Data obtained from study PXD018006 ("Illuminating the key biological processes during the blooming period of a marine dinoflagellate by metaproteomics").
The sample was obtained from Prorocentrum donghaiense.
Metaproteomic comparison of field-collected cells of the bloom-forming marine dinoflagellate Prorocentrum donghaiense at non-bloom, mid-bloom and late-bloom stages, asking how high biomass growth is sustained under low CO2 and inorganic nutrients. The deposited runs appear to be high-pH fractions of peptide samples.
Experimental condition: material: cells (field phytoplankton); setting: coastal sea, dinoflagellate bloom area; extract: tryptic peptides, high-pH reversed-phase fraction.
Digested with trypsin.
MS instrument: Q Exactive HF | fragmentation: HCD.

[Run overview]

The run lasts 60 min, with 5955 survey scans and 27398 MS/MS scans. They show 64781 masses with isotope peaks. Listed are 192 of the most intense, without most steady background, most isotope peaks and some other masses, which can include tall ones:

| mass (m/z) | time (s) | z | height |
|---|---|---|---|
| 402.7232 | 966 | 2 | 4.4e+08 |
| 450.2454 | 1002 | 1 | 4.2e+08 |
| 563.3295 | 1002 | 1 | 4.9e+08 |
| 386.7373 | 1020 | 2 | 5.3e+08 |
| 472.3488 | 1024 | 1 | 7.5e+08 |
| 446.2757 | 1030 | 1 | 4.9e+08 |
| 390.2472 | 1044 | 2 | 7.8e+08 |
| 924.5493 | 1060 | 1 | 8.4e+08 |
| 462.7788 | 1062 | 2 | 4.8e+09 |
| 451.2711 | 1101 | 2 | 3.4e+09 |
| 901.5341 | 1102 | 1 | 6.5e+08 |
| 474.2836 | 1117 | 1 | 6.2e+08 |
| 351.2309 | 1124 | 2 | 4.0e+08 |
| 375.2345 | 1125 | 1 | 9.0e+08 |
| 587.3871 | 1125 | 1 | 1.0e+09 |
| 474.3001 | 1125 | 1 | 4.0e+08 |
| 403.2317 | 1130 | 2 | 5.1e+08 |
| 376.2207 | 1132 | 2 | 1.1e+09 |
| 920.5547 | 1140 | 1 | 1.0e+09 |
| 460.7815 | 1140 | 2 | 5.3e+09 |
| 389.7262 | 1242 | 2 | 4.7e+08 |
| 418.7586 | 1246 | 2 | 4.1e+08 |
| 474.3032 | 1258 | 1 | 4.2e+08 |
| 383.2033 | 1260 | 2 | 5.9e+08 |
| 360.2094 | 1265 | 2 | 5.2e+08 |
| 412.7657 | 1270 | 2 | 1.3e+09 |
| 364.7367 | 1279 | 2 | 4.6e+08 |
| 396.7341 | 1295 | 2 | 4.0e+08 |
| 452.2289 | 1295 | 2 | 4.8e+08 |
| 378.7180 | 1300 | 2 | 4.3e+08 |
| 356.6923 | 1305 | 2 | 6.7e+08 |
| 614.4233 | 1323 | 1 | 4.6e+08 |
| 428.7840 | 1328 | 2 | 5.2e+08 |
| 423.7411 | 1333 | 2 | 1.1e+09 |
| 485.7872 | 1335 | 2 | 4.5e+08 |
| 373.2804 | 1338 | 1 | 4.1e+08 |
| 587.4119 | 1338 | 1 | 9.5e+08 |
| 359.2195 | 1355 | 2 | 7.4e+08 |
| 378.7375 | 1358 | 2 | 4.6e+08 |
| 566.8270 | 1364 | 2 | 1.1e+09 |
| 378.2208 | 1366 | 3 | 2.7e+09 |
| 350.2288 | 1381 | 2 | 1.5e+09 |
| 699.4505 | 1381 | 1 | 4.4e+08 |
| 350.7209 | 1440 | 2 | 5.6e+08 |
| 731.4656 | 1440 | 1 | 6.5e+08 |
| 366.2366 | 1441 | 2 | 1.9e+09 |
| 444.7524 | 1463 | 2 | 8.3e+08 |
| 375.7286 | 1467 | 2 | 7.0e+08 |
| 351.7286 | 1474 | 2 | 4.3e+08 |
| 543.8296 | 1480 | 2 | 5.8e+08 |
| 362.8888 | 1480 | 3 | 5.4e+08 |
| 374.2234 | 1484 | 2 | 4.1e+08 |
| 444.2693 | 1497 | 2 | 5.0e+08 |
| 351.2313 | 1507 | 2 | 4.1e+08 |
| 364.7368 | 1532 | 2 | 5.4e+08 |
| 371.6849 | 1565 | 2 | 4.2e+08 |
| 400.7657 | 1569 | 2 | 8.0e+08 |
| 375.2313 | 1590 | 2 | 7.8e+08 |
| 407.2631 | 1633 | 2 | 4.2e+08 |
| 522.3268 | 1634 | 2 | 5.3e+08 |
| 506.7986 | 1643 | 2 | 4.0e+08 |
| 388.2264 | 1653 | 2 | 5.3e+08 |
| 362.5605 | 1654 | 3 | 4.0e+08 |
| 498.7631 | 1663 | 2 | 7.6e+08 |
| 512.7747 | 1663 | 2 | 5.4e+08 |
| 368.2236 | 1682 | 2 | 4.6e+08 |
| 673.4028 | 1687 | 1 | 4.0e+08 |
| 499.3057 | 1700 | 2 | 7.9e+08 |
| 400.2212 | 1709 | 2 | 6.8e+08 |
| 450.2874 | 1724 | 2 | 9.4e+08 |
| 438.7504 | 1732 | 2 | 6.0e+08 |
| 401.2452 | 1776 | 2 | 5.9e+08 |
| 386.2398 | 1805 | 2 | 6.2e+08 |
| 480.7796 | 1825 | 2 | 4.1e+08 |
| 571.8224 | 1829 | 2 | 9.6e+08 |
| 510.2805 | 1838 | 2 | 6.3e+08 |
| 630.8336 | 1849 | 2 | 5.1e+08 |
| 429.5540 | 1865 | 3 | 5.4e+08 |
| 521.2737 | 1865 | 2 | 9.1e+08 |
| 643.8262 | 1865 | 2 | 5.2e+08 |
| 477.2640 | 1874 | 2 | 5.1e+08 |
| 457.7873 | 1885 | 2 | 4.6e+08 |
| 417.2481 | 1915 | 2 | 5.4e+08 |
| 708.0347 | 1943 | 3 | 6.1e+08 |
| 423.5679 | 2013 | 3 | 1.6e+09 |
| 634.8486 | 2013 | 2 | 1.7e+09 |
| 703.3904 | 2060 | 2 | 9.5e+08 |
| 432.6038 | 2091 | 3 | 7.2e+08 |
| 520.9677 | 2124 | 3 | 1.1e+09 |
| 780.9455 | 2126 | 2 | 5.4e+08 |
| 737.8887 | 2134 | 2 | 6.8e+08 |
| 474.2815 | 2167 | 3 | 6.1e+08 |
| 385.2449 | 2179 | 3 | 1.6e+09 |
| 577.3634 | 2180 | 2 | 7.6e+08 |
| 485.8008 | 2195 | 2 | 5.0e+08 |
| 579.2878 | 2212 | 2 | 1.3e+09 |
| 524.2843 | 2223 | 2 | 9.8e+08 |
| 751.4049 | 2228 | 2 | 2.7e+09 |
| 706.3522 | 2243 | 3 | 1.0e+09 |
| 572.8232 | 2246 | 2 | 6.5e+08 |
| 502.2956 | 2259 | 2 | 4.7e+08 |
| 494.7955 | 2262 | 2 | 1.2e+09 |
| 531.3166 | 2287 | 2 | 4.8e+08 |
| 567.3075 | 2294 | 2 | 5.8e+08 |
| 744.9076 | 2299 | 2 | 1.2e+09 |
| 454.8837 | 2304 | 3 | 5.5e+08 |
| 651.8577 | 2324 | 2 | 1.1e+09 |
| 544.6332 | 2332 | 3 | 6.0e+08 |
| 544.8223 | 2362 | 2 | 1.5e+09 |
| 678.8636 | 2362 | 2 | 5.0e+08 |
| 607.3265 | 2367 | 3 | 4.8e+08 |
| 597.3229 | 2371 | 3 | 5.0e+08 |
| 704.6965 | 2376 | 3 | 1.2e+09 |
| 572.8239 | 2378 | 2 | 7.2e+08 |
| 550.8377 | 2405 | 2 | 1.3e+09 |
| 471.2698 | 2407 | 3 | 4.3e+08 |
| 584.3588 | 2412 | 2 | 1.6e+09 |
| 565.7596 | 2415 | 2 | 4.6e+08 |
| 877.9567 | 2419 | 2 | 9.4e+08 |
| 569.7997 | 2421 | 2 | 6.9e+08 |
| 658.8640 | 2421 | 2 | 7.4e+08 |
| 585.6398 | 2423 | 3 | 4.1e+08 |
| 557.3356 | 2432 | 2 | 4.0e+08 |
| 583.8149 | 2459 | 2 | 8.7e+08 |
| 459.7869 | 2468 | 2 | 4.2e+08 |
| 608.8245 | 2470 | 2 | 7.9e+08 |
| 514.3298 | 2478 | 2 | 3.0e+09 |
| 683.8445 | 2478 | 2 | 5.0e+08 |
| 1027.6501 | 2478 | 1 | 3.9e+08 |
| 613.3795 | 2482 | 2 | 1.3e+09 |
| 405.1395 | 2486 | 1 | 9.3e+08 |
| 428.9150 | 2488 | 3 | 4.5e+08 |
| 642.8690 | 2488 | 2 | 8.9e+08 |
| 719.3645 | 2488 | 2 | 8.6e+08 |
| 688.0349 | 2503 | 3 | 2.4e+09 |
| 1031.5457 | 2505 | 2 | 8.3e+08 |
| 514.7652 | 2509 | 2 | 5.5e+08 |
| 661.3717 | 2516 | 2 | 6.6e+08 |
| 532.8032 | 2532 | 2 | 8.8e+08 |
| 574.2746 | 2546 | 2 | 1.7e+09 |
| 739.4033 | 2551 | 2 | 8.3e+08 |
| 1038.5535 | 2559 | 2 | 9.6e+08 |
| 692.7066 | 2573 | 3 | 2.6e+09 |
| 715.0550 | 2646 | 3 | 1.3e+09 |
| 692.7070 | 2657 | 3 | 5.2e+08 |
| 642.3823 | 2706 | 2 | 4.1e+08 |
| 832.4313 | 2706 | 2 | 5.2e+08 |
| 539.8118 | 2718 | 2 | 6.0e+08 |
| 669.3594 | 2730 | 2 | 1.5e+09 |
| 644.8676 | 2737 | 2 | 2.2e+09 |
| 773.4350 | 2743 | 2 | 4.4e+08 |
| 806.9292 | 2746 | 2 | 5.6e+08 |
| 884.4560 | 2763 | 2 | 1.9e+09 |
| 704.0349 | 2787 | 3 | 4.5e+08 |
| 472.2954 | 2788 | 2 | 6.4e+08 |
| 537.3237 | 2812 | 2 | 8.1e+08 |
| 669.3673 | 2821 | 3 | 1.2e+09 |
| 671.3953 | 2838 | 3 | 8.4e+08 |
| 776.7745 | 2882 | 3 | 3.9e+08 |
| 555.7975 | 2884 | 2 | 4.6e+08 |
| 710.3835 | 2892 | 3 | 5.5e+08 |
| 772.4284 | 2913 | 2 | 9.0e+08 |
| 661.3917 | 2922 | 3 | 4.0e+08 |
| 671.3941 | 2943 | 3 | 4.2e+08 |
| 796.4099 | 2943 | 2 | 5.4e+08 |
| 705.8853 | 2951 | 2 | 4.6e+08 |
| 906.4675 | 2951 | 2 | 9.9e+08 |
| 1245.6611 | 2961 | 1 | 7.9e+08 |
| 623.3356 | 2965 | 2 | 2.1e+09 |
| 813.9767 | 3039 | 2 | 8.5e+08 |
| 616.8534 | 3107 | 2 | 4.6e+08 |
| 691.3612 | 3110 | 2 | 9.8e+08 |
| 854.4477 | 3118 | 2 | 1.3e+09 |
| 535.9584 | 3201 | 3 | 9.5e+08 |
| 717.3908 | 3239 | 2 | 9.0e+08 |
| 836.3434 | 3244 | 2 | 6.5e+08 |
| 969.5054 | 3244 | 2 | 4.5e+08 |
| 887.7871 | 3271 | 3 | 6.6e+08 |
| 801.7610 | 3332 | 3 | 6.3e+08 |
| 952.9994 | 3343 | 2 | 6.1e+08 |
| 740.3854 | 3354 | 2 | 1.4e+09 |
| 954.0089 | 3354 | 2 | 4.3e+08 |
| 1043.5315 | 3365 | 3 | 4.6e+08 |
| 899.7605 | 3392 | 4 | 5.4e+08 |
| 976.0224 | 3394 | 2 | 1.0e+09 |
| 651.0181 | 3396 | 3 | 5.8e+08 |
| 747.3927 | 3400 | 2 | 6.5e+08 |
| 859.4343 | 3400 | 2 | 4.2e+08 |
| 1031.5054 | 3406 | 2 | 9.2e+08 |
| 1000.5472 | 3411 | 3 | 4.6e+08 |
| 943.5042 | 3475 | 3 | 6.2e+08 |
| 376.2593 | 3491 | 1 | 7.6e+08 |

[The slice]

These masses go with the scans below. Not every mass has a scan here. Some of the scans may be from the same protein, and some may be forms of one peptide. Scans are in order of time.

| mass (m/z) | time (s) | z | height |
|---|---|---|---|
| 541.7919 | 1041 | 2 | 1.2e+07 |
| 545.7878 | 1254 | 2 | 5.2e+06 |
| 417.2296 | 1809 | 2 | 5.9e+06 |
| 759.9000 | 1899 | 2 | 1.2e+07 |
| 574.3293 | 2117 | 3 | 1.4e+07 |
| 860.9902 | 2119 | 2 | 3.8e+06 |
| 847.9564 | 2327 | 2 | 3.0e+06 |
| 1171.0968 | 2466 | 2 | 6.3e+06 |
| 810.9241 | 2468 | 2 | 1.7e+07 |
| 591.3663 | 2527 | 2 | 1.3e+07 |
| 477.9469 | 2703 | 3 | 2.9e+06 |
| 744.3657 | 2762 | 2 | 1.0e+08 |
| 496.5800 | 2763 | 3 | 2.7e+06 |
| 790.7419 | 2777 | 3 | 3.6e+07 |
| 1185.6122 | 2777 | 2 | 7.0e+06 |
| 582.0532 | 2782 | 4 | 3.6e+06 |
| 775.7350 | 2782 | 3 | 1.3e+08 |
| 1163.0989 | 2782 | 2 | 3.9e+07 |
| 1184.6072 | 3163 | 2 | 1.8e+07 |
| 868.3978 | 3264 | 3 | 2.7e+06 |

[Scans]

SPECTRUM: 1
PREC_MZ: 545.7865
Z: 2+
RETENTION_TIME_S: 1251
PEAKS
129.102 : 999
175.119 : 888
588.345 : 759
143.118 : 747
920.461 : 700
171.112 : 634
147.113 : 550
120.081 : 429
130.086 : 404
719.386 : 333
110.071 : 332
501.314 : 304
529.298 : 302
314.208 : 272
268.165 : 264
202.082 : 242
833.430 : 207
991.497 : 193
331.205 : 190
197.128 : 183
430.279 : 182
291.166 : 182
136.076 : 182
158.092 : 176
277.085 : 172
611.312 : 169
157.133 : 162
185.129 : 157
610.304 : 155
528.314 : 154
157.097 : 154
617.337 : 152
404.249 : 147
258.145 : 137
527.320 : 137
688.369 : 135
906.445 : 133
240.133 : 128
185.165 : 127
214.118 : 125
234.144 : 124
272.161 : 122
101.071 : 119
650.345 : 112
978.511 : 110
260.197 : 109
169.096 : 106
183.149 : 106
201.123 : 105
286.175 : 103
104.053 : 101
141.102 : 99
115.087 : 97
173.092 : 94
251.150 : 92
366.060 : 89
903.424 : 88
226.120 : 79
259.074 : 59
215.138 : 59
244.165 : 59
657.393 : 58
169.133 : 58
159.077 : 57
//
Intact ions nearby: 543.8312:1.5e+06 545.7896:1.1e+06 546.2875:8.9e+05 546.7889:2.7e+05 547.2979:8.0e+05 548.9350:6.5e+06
Fragment ions: 175.119 -> y1, 331.205 -> y3, 430.279 -> y4, 501.314 -> y5, 588.345 -> y6, 719.386 -> y7, 833.430 -> y8, 920.461 -> y9, 991.497 -> y10, 171.112 -> b2, 258.145 -> b3, 158.092 -> y1-NH3, 240.133 -> b3-H2O, 143.118 -> a2, 129.102 -> int. VG-CO, 157.097 -> int. VG, 159.077 -> int. AS, 202.082 -> int. SN, 104.053 -> imm(M)
Leading candidate: VASNMSAVGVR
Estimated confidence: very high, 99%

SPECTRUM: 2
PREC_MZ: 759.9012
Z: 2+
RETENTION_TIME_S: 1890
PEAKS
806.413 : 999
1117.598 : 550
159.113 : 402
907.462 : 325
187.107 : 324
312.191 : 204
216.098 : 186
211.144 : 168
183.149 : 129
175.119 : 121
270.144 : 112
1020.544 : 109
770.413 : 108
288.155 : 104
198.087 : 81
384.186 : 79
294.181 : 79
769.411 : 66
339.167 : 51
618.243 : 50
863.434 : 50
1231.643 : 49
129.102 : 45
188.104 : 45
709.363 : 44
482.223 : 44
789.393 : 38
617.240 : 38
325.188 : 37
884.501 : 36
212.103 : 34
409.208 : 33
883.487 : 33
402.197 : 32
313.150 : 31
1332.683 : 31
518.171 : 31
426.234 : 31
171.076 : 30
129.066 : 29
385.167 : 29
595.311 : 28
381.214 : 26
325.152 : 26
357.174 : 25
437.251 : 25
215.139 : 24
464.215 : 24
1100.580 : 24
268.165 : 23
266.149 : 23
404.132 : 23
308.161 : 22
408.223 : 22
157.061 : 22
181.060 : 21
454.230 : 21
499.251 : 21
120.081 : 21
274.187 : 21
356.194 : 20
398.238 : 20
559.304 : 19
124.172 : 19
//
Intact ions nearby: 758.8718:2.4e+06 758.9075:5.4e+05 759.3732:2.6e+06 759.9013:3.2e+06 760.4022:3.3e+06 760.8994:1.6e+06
Fragment ions: none made
Leading candidate: unknown

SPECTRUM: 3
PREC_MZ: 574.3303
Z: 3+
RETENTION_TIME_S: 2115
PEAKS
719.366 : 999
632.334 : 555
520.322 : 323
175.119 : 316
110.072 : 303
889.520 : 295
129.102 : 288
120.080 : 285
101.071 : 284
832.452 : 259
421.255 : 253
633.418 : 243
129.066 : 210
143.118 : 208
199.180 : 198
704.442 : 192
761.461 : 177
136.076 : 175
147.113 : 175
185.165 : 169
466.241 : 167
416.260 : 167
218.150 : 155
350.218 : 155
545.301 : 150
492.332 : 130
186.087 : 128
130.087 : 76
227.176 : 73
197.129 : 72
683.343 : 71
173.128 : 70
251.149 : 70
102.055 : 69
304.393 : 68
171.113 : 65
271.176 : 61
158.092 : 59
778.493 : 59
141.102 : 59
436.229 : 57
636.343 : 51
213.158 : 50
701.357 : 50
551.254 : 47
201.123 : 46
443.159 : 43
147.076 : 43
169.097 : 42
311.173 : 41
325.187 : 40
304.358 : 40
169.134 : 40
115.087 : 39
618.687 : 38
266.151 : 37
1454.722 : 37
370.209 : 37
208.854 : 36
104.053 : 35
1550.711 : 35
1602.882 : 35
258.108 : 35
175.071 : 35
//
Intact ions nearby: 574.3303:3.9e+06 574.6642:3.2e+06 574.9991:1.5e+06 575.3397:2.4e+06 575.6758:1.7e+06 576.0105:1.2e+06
Fragment ions: 175.119 -> y1, 416.260 -> y3, 545.301 -> y4, 632.334 -> y5, 719.366 -> y6, 832.452 -> y7, 171.113 -> b2, 421.255 -> b4, 520.322 -> b5, 704.442 -> b7, 761.461 -> b8, 889.520 -> b9, 158.092 -> y1-NH3, 271.176 -> y2-NH3, 701.357 -> y6-H2O, 143.118 -> a2, 492.332 -> a5, 129.066 -> int. AG, 147.076 -> int. SS-CO, 173.128 -> int. LS-CO, 175.071 -> int. SS, 185.165 -> int. VL-CO, 186.087 -> int. GQ, 201.123 -> int. LS, 213.158 -> int. VL, 251.149 -> int. LH, 258.108 -> int. EQ, 350.218 -> int. VLH, 370.209 -> int. IAGQ, 101.071 -> imm(Q), 102.055 -> imm(E), 110.072 -> imm(H)
Leading candidate: AVLHVIAGQLSSEQIR
Estimated confidence: very high, 99%

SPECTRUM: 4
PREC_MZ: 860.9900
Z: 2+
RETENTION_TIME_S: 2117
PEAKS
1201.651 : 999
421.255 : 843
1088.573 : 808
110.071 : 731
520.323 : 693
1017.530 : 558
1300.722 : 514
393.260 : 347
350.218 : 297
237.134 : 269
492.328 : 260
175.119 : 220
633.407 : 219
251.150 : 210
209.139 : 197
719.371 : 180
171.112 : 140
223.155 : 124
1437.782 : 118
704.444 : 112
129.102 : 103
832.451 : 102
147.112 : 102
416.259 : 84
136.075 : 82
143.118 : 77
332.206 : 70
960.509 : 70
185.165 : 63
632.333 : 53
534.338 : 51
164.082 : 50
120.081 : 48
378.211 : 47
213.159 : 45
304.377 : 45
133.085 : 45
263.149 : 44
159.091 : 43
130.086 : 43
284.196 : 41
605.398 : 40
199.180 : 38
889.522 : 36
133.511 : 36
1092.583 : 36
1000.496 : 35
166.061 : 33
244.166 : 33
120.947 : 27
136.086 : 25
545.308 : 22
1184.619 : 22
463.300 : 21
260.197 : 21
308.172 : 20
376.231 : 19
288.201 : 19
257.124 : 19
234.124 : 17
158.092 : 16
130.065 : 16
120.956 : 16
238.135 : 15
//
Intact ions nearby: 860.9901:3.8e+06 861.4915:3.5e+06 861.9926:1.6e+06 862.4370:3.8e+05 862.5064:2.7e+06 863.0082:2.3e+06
The same neutral mass as scan 3, at another charge and at about the same time. Recurring here: scan 3's b7, b9, y1, y3, y4, y5, y6 and y7.
Fragment ions: 175.119 -> y1, 288.201 -> y2, 416.259 -> y3, 545.308 -> y4, 632.333 -> y5, 719.371 -> y6, 832.451 -> y7, 960.509 -> y8, 1017.530 -> y9, 1088.573 -> y10, 1201.651 -> y11, 1300.722 -> y12, 1437.782 -> y13, 171.112 -> b2, 284.196 -> b3, 421.255 -> b4, 520.323 -> b5, 633.407 -> b6, 704.444 -> b7, 889.522 -> b9, 158.092 -> y1-NH3, 1000.496 -> y9-NH3, 1184.619 -> y11-NH3, 143.118 -> a2, 393.260 -> a4, 492.328 -> a5, 185.165 -> int. VL-CO, 209.139 -> int. HV-CO, 213.159 -> int. VL, 223.155 -> int. LH-CO, 237.134 -> int. HV, 251.150 -> int. LH, 257.124 -> int. AGQ, 350.218 -> int. VLH, 463.300 -> int. LHVI, 110.071 -> imm(H)
Leading candidate: AVLHVIAGQLSSEQIR
Estimated confidence: very high, 99%

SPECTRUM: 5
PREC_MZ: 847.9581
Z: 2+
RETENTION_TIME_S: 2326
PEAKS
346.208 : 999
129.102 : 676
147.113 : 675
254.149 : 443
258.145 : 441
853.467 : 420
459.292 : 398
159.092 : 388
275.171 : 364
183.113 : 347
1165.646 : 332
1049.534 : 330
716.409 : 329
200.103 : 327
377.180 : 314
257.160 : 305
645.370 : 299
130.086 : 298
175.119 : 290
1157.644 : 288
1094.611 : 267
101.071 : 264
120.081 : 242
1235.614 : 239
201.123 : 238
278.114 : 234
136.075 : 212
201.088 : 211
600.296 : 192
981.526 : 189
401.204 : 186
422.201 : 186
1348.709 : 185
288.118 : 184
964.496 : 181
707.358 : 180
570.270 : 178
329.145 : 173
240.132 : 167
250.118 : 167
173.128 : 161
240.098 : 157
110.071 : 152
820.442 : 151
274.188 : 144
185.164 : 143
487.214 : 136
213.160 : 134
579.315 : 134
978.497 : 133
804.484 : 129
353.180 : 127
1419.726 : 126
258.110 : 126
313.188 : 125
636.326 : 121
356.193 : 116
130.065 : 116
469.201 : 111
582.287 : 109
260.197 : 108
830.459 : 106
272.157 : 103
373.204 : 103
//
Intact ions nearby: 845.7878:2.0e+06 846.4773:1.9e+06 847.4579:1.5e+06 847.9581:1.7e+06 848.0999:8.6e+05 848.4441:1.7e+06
Fragment ions: 147.113 -> y1, 275.171 -> y2, 346.208 -> y3, 459.292 -> y4, 645.370 -> y5, 716.409 -> y6, 853.467 -> y7, 981.526 -> y8, 1094.611 -> y9, 1165.646 -> y10, 201.123 -> b2, 272.157 -> b3, 401.204 -> b4, 600.296 -> b6, 978.497 -> b9, 1049.534 -> b10, 1235.614 -> b11, 1348.709 -> b12, 1419.726 -> b13, 129.102 -> y1-H2O, 130.086 -> y1-NH3, 257.160 -> y2-H2O, 258.145 -> y2-NH3, 964.496 -> y8-NH3, 183.113 -> b2-H2O, 254.149 -> b3-H2O, 582.287 -> b6-H2O, 173.128 -> a2, 200.103 -> int. QA, 201.088 -> int. AE, 240.098 -> int. EQ-H2O, 258.110 -> int. EQ, 288.118 -> int. SAE, 313.188 -> int. QAL, 329.145 -> int. AEQ, 101.071 -> imm(Q), 110.071 -> imm(H), 159.092 -> imm(W)
Leading candidate: LSAEQALQHAWIAQK as its M+1 isotope
Estimated confidence: very high, 99%

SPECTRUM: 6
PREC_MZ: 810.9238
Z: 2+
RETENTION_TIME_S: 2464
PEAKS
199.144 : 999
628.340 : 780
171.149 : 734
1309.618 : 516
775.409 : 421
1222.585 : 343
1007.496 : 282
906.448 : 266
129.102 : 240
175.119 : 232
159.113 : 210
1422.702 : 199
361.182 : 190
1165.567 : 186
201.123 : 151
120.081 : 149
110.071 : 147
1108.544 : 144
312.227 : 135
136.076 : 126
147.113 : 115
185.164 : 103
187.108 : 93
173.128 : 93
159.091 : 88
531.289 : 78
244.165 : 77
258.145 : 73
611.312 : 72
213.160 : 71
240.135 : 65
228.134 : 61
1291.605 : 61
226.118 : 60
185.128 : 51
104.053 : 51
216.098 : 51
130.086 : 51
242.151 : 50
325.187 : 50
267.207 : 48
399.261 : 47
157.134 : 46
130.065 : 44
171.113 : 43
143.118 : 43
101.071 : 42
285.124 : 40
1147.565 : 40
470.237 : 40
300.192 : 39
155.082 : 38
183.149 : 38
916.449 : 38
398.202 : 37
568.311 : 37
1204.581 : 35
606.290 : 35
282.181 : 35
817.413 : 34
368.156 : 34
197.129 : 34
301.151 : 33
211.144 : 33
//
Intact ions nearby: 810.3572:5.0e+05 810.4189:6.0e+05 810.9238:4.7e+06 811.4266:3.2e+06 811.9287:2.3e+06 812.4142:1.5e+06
Fragment ions: 175.119 -> y1, 361.182 -> y3, 531.289 -> y5, 628.340 -> y6, 775.409 -> y7, 906.448 -> y8, 1007.496 -> y9, 1108.544 -> y10, 1165.567 -> y11, 1222.585 -> y12, 1309.618 -> y13, 1422.702 -> y14, 199.144 -> b2, 312.227 -> b3, 399.261 -> b4, 611.312 -> y6-NH3, 1204.581 -> y12-H2O, 1291.605 -> y13-H2O, 171.149 -> a2, 143.118 -> int. GI-CO, 155.082 -> int. PG, 171.113 -> int. GI, 173.128 -> int. LS-CO, 185.164 -> int. VL-CO, 201.123 -> int. LS, 213.160 -> int. VL, 216.098 -> int. GGT, 228.134 -> int. GIG, 240.135 -> int. LSG-H2O, 258.145 -> int. LSG, 282.181 -> int. VLS-H2O, 300.192 -> int. VLS, 325.187 -> int. PGIG, 104.053 -> imm(M), 120.081 -> imm(F)
Leading candidate: VVLSGGTTMFPGIGER
Estimated confidence: very high, 99%

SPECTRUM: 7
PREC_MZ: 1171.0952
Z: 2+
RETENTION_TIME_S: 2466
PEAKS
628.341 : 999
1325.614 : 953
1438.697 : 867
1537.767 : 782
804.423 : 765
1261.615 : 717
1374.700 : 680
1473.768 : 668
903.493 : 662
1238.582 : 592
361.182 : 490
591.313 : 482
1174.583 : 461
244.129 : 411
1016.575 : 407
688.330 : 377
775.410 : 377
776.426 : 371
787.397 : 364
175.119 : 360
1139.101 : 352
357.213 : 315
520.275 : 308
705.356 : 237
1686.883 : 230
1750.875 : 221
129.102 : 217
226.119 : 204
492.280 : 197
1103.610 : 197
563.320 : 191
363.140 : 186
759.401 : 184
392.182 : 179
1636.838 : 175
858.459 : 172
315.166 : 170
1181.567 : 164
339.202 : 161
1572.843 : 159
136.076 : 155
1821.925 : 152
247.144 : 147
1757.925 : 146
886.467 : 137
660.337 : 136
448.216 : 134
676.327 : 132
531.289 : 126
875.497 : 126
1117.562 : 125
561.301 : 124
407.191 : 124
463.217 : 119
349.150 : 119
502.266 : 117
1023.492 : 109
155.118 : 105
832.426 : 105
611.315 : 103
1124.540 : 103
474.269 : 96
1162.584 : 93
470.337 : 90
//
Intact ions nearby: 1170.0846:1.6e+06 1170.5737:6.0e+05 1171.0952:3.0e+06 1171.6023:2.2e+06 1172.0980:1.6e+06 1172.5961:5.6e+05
Compared with scan 6, the neutral mass is about 720.34 Da heavier. Recurring here: scan 6's y1, y3, y5, y6 and y7.
Fragment ions: 175.119 -> y1, 361.182 -> y3, 474.269 -> y4, 531.289 -> y5, 628.341 -> y6, 775.410 -> y7, 1023.492 -> y9, 1124.540 -> y10, 1181.567 -> y11, 1238.582 -> y12, 1325.614 -> y13, 1438.697 -> y14, 1537.767 -> y15, 1636.838 -> y16, 1750.875 -> y17, 1821.925 -> y18, 244.129 -> b2, 357.213 -> b3, 520.275 -> b4, 591.313 -> b5, 705.356 -> b6, 804.423 -> b7, 903.493 -> b8, 1016.575 -> b9, 1103.610 -> b10, 611.315 -> y6-NH3, 1117.562 -> y11-CH4SO, 1174.583 -> y12-CH4SO, 1261.615 -> y13-CH4SO, 1374.700 -> y14-CH4SO, 1473.768 -> y15-CH4SO, 1572.843 -> y16-CH4SO, 1686.883 -> y17-CH4SO, 1757.925 -> y18-CH4SO, 226.119 -> b2-H2O, 339.202 -> b3-H2O, 502.266 -> b4-H2O, 688.330 -> b6-NH3, 787.397 -> b7-NH3, 886.467 -> b8-NH3, 492.280 -> a4, 563.320 -> a5, 776.426 -> a7, 875.497 -> a8, 1139.101 -> parent-CH4SO^2, 1162.584 -> parent-NH3^2, 315.166 -> int. LSGG, 349.150 -> int. YAN, 392.182 -> int. DLY, 448.216 -> int. YANV, 463.217 -> int. DLYA, 136.076 -> imm(Y)
Leading candidate: KDLYANVVLSGGTTM(ox)FPGIGER
Estimated confidence: very high, 99%

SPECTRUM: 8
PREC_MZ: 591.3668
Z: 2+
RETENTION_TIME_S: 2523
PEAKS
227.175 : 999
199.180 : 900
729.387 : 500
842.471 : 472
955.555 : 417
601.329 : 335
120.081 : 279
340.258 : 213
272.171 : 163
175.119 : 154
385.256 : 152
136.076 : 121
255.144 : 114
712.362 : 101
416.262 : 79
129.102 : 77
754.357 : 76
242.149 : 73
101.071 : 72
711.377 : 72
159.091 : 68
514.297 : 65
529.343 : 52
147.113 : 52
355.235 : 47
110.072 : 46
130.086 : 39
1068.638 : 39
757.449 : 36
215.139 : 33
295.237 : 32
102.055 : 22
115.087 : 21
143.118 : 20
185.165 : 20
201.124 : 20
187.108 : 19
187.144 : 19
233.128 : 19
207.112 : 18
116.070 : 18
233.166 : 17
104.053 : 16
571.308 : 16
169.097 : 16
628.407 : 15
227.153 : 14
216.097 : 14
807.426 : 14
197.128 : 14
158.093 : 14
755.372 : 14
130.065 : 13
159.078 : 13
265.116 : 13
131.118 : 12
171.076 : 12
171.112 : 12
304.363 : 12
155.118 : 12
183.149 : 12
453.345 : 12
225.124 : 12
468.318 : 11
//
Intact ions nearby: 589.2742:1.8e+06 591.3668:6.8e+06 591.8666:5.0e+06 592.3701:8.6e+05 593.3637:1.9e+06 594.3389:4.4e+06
Fragment ions: 175.119 -> y1, 272.171 -> y2, 385.256 -> y3, 514.297 -> y4, 601.329 -> y5, 729.387 -> y6, 842.471 -> y7, 955.555 -> y8, 1068.638 -> y9, 227.175 -> b2, 340.258 -> b3, 453.345 -> b4, 158.093 -> y1-NH3, 255.144 -> y2-NH3, 711.377 -> y6-H2O, 712.362 -> y6-NH3, 199.180 -> a2, 216.097 -> int. QS, 242.149 -> int. LQ, 355.235 -> int. LLQ, 468.318 -> int. LLLQ, 101.071 -> imm(Q), 102.055 -> imm(E)
Leading candidate: LLLLQSELPR
Estimated confidence: very high, 99%

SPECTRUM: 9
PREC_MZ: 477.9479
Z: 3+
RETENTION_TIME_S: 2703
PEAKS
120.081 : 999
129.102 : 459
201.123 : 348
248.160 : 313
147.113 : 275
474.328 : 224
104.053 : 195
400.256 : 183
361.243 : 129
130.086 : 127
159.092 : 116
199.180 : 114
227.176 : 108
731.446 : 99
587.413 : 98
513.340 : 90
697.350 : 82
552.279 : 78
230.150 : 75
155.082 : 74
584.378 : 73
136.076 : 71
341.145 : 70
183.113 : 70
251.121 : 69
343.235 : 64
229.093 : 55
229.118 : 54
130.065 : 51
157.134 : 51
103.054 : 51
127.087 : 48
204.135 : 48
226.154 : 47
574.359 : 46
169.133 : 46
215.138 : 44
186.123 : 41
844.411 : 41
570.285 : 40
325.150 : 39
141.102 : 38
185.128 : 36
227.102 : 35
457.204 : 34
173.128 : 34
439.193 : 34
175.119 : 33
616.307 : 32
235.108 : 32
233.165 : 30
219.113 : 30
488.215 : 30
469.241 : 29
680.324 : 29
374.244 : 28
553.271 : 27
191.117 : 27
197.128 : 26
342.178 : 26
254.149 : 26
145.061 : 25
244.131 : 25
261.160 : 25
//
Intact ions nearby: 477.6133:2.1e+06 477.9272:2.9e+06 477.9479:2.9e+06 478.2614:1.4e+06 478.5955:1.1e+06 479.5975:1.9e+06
Fragment ions: 147.113 -> y1, 248.160 -> y2, 361.243 -> y3, 474.328 -> y4, 587.413 -> y5, 229.118 -> b2, 697.350 -> b6, 844.411 -> b7, 129.102 -> y1-H2O, 130.086 -> y1-NH3, 230.150 -> y2-H2O, 343.235 -> y3-H2O, 680.324 -> b6-NH3, 201.123 -> a2, 197.128 -> int. LT-H2O, 199.180 -> int. LL-CO, 215.138 -> int. LT, 226.154 -> int. KP, 227.102 -> int. PE, 227.176 -> int. LL, 233.165 -> int. FL-CO, 261.160 -> int. FL, 341.145 -> int. PEN, 374.244 -> int. FLL, 469.241 -> int. KPEN, 488.215 -> int. PENF, 120.081 -> imm(F)
Leading candidate: DLKPENFLLLTK as its M+1 isotope
Estimated confidence: very high, 99%

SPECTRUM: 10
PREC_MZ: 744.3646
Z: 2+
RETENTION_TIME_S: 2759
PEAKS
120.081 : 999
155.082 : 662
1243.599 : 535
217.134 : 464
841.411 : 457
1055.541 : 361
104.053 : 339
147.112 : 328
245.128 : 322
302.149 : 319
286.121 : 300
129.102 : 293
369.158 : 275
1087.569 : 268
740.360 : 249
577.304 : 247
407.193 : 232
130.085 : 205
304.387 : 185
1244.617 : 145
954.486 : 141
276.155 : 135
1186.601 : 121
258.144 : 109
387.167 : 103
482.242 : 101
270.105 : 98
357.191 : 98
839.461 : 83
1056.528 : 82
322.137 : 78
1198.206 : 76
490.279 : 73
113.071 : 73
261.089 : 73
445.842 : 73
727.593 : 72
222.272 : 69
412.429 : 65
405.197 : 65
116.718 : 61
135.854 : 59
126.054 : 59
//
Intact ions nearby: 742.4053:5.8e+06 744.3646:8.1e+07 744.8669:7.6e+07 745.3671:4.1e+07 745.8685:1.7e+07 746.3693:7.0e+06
Fragment ions: 147.112 -> y1, 276.155 -> y2, 407.193 -> y3, 577.304 -> y5, 740.360 -> y6, 841.411 -> y7, 954.486 -> y8, 1055.541 -> y9, 1243.599 -> y11, 245.128 -> b2, 302.149 -> b3, 129.102 -> y1-H2O, 130.085 -> y1-NH3, 258.144 -> y2-H2O, 217.134 -> a2, 155.082 -> int. PG, 261.089 -> int. ME, 286.121 -> int. PGM, 322.137 -> int. TYG, 387.167 -> int. PGMT, 104.053 -> imm(M), 120.081 -> imm(F)
Leading candidate: FPGMTITYGLMEK
Estimated confidence: very high, 99%

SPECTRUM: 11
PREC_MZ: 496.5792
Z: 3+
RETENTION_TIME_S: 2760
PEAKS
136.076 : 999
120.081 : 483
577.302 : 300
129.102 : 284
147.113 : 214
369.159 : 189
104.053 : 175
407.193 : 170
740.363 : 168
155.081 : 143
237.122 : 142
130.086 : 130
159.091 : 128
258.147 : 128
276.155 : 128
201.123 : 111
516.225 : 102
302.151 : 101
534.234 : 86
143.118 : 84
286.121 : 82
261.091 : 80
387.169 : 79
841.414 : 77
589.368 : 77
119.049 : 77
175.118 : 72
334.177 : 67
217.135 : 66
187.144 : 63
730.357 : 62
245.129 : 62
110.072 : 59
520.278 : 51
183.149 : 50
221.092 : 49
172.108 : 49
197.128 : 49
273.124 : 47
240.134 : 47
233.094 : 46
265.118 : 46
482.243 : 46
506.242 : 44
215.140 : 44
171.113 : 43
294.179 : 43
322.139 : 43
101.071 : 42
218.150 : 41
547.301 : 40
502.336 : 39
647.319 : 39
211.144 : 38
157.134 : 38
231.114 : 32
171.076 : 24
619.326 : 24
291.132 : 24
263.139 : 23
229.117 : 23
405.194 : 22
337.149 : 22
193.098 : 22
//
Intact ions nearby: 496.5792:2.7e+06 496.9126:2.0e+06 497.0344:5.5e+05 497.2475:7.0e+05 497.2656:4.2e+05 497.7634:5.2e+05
The same neutral mass as scan 10, in a different charge state and at about the same time. Recurring here: that scan's b2, b3, y1, y2, y3, y5, y6 and y7.
Fragment ions: 147.113 -> y1, 276.155 -> y2, 407.193 -> y3, 520.278 -> y4, 577.302 -> y5, 740.363 -> y6, 841.414 -> y7, 245.129 -> b2, 302.151 -> b3, 534.234 -> b5, 647.319 -> b6, 129.102 -> y1-H2O, 130.086 -> y1-NH3, 258.147 -> y2-H2O, 516.225 -> b5-H2O, 730.357 -> b7-H2O, 217.135 -> a2, 506.242 -> a5, 619.326 -> a6, 143.118 -> int. GL-CO, 155.081 -> int. PG, 171.113 -> int. GL, 187.144 -> int. TI-CO, 193.098 -> int. YG-CO, 197.128 -> int. TI-H2O, 215.140 -> int. TI, 221.092 -> int. YG, 233.094 -> int. MT, 237.122 -> int. TY-CO, 261.091 -> int. ME, 265.118 -> int. TY, 286.121 -> int. PGM, 322.139 -> int. TYG, 334.177 -> int. YGL, 387.169 -> int. PGMT, 104.053 -> imm(M), 120.081 -> imm(F), 136.076 -> imm(Y)
Leading candidate: FPGMTITYGLMEK
Estimated confidence: very high, 99%

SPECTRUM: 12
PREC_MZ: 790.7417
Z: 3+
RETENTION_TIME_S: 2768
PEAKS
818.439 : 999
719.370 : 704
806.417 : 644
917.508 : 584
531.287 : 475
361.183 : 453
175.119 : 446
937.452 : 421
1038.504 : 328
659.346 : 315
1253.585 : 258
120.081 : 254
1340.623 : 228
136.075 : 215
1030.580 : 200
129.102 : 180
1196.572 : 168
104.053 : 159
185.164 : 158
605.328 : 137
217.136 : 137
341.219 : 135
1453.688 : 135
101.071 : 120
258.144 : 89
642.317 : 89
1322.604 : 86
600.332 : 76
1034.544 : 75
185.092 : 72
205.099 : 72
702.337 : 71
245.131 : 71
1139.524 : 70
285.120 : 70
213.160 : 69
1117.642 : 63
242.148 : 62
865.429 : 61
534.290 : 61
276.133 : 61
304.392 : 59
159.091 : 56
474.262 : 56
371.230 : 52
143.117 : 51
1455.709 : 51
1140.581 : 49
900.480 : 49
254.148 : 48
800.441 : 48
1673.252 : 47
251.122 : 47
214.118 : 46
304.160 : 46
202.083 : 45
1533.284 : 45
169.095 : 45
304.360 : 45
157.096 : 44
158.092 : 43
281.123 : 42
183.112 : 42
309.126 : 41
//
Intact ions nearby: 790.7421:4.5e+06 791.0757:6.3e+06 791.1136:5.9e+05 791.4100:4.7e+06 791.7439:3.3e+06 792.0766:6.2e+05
Fragment ions: none made
Leading candidate: no reliable match

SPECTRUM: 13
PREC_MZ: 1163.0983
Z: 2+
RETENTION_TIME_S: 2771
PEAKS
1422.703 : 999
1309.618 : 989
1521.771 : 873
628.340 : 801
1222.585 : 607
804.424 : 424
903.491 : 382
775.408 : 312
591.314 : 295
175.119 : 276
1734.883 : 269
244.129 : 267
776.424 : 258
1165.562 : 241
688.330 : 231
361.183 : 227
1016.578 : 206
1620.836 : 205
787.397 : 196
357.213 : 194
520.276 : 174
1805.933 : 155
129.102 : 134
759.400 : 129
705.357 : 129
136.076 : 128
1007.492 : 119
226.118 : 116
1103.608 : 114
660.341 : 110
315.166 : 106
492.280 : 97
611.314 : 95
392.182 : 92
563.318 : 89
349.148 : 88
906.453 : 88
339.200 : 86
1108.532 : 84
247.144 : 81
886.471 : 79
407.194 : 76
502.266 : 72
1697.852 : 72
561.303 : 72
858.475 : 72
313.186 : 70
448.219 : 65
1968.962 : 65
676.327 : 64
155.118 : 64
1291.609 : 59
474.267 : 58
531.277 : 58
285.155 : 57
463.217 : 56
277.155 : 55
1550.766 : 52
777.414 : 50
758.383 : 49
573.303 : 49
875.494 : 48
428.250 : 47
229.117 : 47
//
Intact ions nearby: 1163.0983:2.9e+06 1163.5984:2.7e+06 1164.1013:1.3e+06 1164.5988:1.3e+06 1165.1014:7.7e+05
Compared with scan 7, this peptide measures about 15.99 Da lighter. Shared peaks include that scan's b8, b9, b10, y1, y3, y4, y6 and y7. Shifted by that mass: scan 7's y9 to 1007.492, y11 to 1165.562, y12 to 1222.585, y13 to 1309.618, y14 to 1422.703.
Fragment ions: 175.119 -> y1, 361.183 -> y3, 474.267 -> y4, 628.340 -> y6, 775.408 -> y7, 906.453 -> y8, 1007.492 -> y9, 1165.562 -> y11, 1222.585 -> y12, 1309.618 -> y13, 1422.703 -> y14, 1521.771 -> y15, 1620.836 -> y16, 1734.883 -> y17, 1805.933 -> y18, 244.129 -> b2, 357.213 -> b3, 520.276 -> b4, 591.314 -> b5, 705.357 -> b6, 804.424 -> b7, 903.491 -> b8, 1016.578 -> b9, 1103.608 -> b10, 1697.852 -> b16, 611.314 -> y6-NH3, 758.383 -> y7-NH3, 1291.609 -> y13-H2O, 226.118 -> b2-H2O, 339.200 -> b3-H2O, 502.266 -> b4-H2O, 573.303 -> b5-H2O, 688.330 -> b6-NH3, 787.397 -> b7-NH3, 886.471 -> b8-NH3, 492.280 -> a4, 563.318 -> a5, 776.424 -> a7, 875.494 -> a8, 229.117 -> int. DL, 277.155 -> int. LY, 285.155 -> int. ANV, 313.186 -> int. NVV, 315.166 -> int. LSGG, 349.148 -> int. YAN, 392.182 -> int. DLY, 448.219 -> int. YANV, 463.217 -> int. DLYA, 136.076 -> imm(Y)
Leading candidate: KDLYANVVLSGGTTMFPGIGER
Estimated confidence: very high, 99%

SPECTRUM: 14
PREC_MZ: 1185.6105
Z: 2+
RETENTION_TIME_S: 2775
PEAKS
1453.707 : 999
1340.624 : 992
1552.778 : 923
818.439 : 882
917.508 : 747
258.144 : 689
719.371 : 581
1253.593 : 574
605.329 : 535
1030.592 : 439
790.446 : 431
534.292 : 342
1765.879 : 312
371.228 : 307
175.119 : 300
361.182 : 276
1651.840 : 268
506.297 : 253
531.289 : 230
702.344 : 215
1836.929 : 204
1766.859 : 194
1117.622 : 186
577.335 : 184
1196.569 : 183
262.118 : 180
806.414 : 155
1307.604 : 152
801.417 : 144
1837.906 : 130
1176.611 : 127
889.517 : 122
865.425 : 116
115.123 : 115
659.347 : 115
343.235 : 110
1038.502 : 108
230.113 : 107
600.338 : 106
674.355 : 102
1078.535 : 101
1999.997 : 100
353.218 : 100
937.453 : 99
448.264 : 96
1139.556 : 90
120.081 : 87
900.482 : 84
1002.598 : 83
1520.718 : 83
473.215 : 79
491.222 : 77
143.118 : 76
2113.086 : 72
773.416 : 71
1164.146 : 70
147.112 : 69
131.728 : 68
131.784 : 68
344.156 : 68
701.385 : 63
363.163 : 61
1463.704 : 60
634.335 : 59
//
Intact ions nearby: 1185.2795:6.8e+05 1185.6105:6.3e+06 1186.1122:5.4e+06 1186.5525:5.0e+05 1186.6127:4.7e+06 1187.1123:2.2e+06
Fragment ions: 175.119 -> y1, 361.182 -> y3, 531.289 -> y5, 659.347 -> y6, 806.414 -> y7, 937.453 -> y8, 1038.502 -> y9, 1139.556 -> y10, 1196.569 -> y11, 1253.593 -> y12, 1340.624 -> y13, 1453.707 -> y14, 1552.778 -> y15, 1651.840 -> y16, 1765.879 -> y17, 1836.929 -> y18, 1999.997 -> y19, 2113.086 -> y20, 258.144 -> b2, 371.228 -> b3, 534.292 -> b4, 605.329 -> b5, 719.371 -> b6, 818.439 -> b7, 917.508 -> b8, 1030.592 -> b9, 1117.622 -> b10, 344.156 -> y3-NH3, 353.218 -> b3-H2O, 702.344 -> b6-NH3, 801.417 -> b7-NH3, 900.482 -> b8-NH3, 115.123 -> a1, 343.235 -> a3, 506.297 -> a4, 577.335 -> a5, 790.446 -> a7, 889.517 -> a8, 1002.598 -> a9, 1176.611 -> parent-H2O^2, 120.081 -> imm(F)
Leading candidate: K(me)DLYANVVLSGGTTMFQGIGER
Estimated confidence: moderate, 75%
Other possibilities: KD(me)LYANVVLSGGTTMFQGIGER, very low, 15%

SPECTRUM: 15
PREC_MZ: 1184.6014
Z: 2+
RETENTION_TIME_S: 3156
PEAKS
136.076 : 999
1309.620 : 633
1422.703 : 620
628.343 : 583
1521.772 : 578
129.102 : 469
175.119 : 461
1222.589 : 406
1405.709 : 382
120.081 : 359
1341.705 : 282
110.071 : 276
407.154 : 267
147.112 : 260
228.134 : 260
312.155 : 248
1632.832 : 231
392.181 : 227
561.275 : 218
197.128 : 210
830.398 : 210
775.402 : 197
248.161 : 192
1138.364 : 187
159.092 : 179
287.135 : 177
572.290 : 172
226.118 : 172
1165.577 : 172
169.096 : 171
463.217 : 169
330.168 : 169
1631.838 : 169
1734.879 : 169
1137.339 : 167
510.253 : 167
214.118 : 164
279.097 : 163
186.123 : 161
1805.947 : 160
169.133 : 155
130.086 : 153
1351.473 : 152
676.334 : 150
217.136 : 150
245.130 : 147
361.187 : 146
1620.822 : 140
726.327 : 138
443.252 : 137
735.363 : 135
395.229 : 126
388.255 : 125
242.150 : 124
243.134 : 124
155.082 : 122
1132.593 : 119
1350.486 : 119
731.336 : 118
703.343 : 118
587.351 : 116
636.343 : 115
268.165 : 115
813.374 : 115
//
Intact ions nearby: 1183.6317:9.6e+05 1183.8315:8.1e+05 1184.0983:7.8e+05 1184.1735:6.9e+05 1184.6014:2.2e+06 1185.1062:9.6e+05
Relative to scan 13, this peptide measures about 43.01 Da heavier. Recurring here: that scan's y7, y11, y12, y13, y14, y15, y16 and y17. Moved by the same mass: that scan's b2 to 287.135.
Fragment ions: 175.119 -> y1, 361.187 -> y3, 628.343 -> y6, 775.402 -> y7, 1165.577 -> y11, 1222.589 -> y12, 1309.620 -> y13, 1422.703 -> y14, 1521.772 -> y15, 1620.822 -> y16, 1734.879 -> y17, 287.135 -> b2, 703.343 -> y14-NH3^2, 731.336 -> b6-NH3, 830.398 -> b7-NH3, 155.082 -> int. PG, 186.123 -> int. NV-CO, 214.118 -> int. NV, 228.134 -> int. GIG, 245.130 -> int. FP, 268.165 -> int. PGI, 392.181 -> int. DLY, 463.217 -> int. DLYA, 120.081 -> imm(F), 136.076 -> imm(Y)
Leading candidate: K(carb)DLYANVVLSGGTTMFPGIGER
Estimated confidence: high, 85%

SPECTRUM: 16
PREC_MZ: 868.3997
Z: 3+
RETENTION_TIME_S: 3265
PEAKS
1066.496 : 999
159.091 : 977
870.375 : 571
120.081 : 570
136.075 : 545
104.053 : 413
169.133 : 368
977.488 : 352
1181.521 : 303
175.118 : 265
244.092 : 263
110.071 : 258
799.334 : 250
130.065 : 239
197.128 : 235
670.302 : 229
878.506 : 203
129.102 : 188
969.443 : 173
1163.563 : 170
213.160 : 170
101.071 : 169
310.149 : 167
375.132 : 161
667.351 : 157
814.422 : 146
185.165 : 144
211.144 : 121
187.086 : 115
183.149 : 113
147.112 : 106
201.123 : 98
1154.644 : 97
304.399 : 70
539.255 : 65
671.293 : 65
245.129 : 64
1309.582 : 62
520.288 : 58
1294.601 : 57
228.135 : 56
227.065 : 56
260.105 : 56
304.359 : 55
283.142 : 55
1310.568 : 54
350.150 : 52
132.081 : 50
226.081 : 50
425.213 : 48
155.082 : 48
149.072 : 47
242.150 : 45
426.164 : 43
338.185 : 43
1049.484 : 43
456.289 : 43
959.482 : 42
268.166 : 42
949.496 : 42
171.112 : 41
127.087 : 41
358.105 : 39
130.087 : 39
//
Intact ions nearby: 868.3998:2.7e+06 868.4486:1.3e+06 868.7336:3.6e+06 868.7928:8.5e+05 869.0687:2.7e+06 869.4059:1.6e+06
Fragment ions: 175.118 -> y1, 338.185 -> y2, 670.302 -> y5, 799.334 -> y6, 870.375 -> y7, 969.443 -> y8, 1066.496 -> y9, 1181.521 -> y10, 1309.582 -> y11, 310.149 -> b3, 520.288 -> b5, 667.351 -> b6, 814.422 -> b7, 977.488 -> b8, 1163.563 -> b9, 1294.601 -> b10, 155.082 -> b2-H2O, 959.482 -> b8-H2O, 949.496 -> a8, 169.133 -> int. PV-CO, 171.112 -> int. VA, 183.149 -> int. PL-CO, 197.128 -> int. PV, 211.144 -> int. PL, 244.092 -> int. QD, 260.105 -> int. MQ, 268.166 -> int. PVA, 350.150 -> int. YW, 375.132 -> int. MQD, 101.071 -> imm(Q), 104.053 -> imm(M), 110.071 -> imm(H), 120.081 -> imm(F), 136.075 -> imm(Y), 159.091 -> imm(W)
Leading candidate: ATHPLFFYWMQDPVAEM(ox)NAYR
Estimated confidence: very high, 99%

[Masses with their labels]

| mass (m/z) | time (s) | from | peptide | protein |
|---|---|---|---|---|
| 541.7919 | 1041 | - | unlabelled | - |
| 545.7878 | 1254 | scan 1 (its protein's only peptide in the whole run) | VASNMSAVGVR | 25S rRNA (uridine-N(3))-methyltransferase BMT5-like domain-containing protein (A0ABN9UU91) (rests on one peptide) |
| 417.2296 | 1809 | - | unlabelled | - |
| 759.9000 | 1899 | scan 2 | unlabelled | - |
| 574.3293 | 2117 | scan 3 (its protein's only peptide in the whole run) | AVLHVIAGQLSSEQIR | Protein kinase domain-containing protein (A0ABN9XHV2) (rests on one peptide) |
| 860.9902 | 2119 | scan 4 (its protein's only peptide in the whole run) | AVLHVIAGQLSSEQIR | Protein kinase domain-containing protein (A0ABN9XHV2) (rests on one peptide) |
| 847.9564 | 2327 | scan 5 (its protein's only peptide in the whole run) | LSAEQALQHAWIAQK as its M+1 isotope | Protein kinase domain-containing protein (A0ABN9XHV2) (rests on one peptide) |
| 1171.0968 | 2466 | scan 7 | KDLYANVVLSGGTTM(ox)FPGIGER | Actin (A0ABN9WKX6) |
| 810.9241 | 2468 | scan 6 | VVLSGGTTMFPGIGER | Actin (A0ABN9WKX6) |
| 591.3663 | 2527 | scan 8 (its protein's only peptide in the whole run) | LLLLQSELPR | Uncharacterized protein (A0ABN9QRS8) (rests on one peptide) |
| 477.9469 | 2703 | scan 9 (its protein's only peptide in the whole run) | DLKPENFLLLTK as its M+1 isotope | Protein kinase domain-containing protein (A0ABN9XHV2) (rests on one peptide) |
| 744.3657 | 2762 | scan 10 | FPGMTITYGLMEK | FAD-dependent oxidoreductase 2 FAD-binding domain-containing protein (A0ABN9P9B8) |
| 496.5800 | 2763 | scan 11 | FPGMTITYGLMEK | FAD-dependent oxidoreductase 2 FAD-binding domain-containing protein (A0ABN9P9B8) |
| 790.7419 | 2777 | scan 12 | unlabelled | - |
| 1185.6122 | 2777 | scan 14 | K(me)DLYANVVLSGGTTMFQGIGER (site uncertain) | a variant or close relative of Actin (A0ABN9WKX6) |
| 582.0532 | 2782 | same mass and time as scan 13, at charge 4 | KDLYANVVLSGGTTMFPGIGER | Actin (A0ABN9WKX6) |
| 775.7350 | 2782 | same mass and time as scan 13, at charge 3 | KDLYANVVLSGGTTMFPGIGER | Actin (A0ABN9WKX6) |
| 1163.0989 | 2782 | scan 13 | KDLYANVVLSGGTTMFPGIGER | Actin (A0ABN9WKX6) |
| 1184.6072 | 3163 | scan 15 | K(carb)DLYANVVLSGGTTMFPGIGER | Actin (A0ABN9WKX6) |
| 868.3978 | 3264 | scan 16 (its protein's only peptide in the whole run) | ATHPLFFYWMQDPVAEM(ox)NAYR | Protein S-acyltransferase (A0ABN9SSH9) (rests on one peptide) |

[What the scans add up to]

- Scans 3, 4, 5 and 9: 3 peptides of Protein kinase domain-containing protein (PCOR1329_LOCUS76844, A0ABN9XHV2, Prorocentrum cordatum). These scans cover residues 178-189, 303-317 and 346-361 of its 404 residues.
- Scans 6, 7, 13, 14 and 15: 3 peptides of Actin (PCOR1329_LOCUS68338, A0ABN9WKX6, Prorocentrum cordatum) or of its close relatives.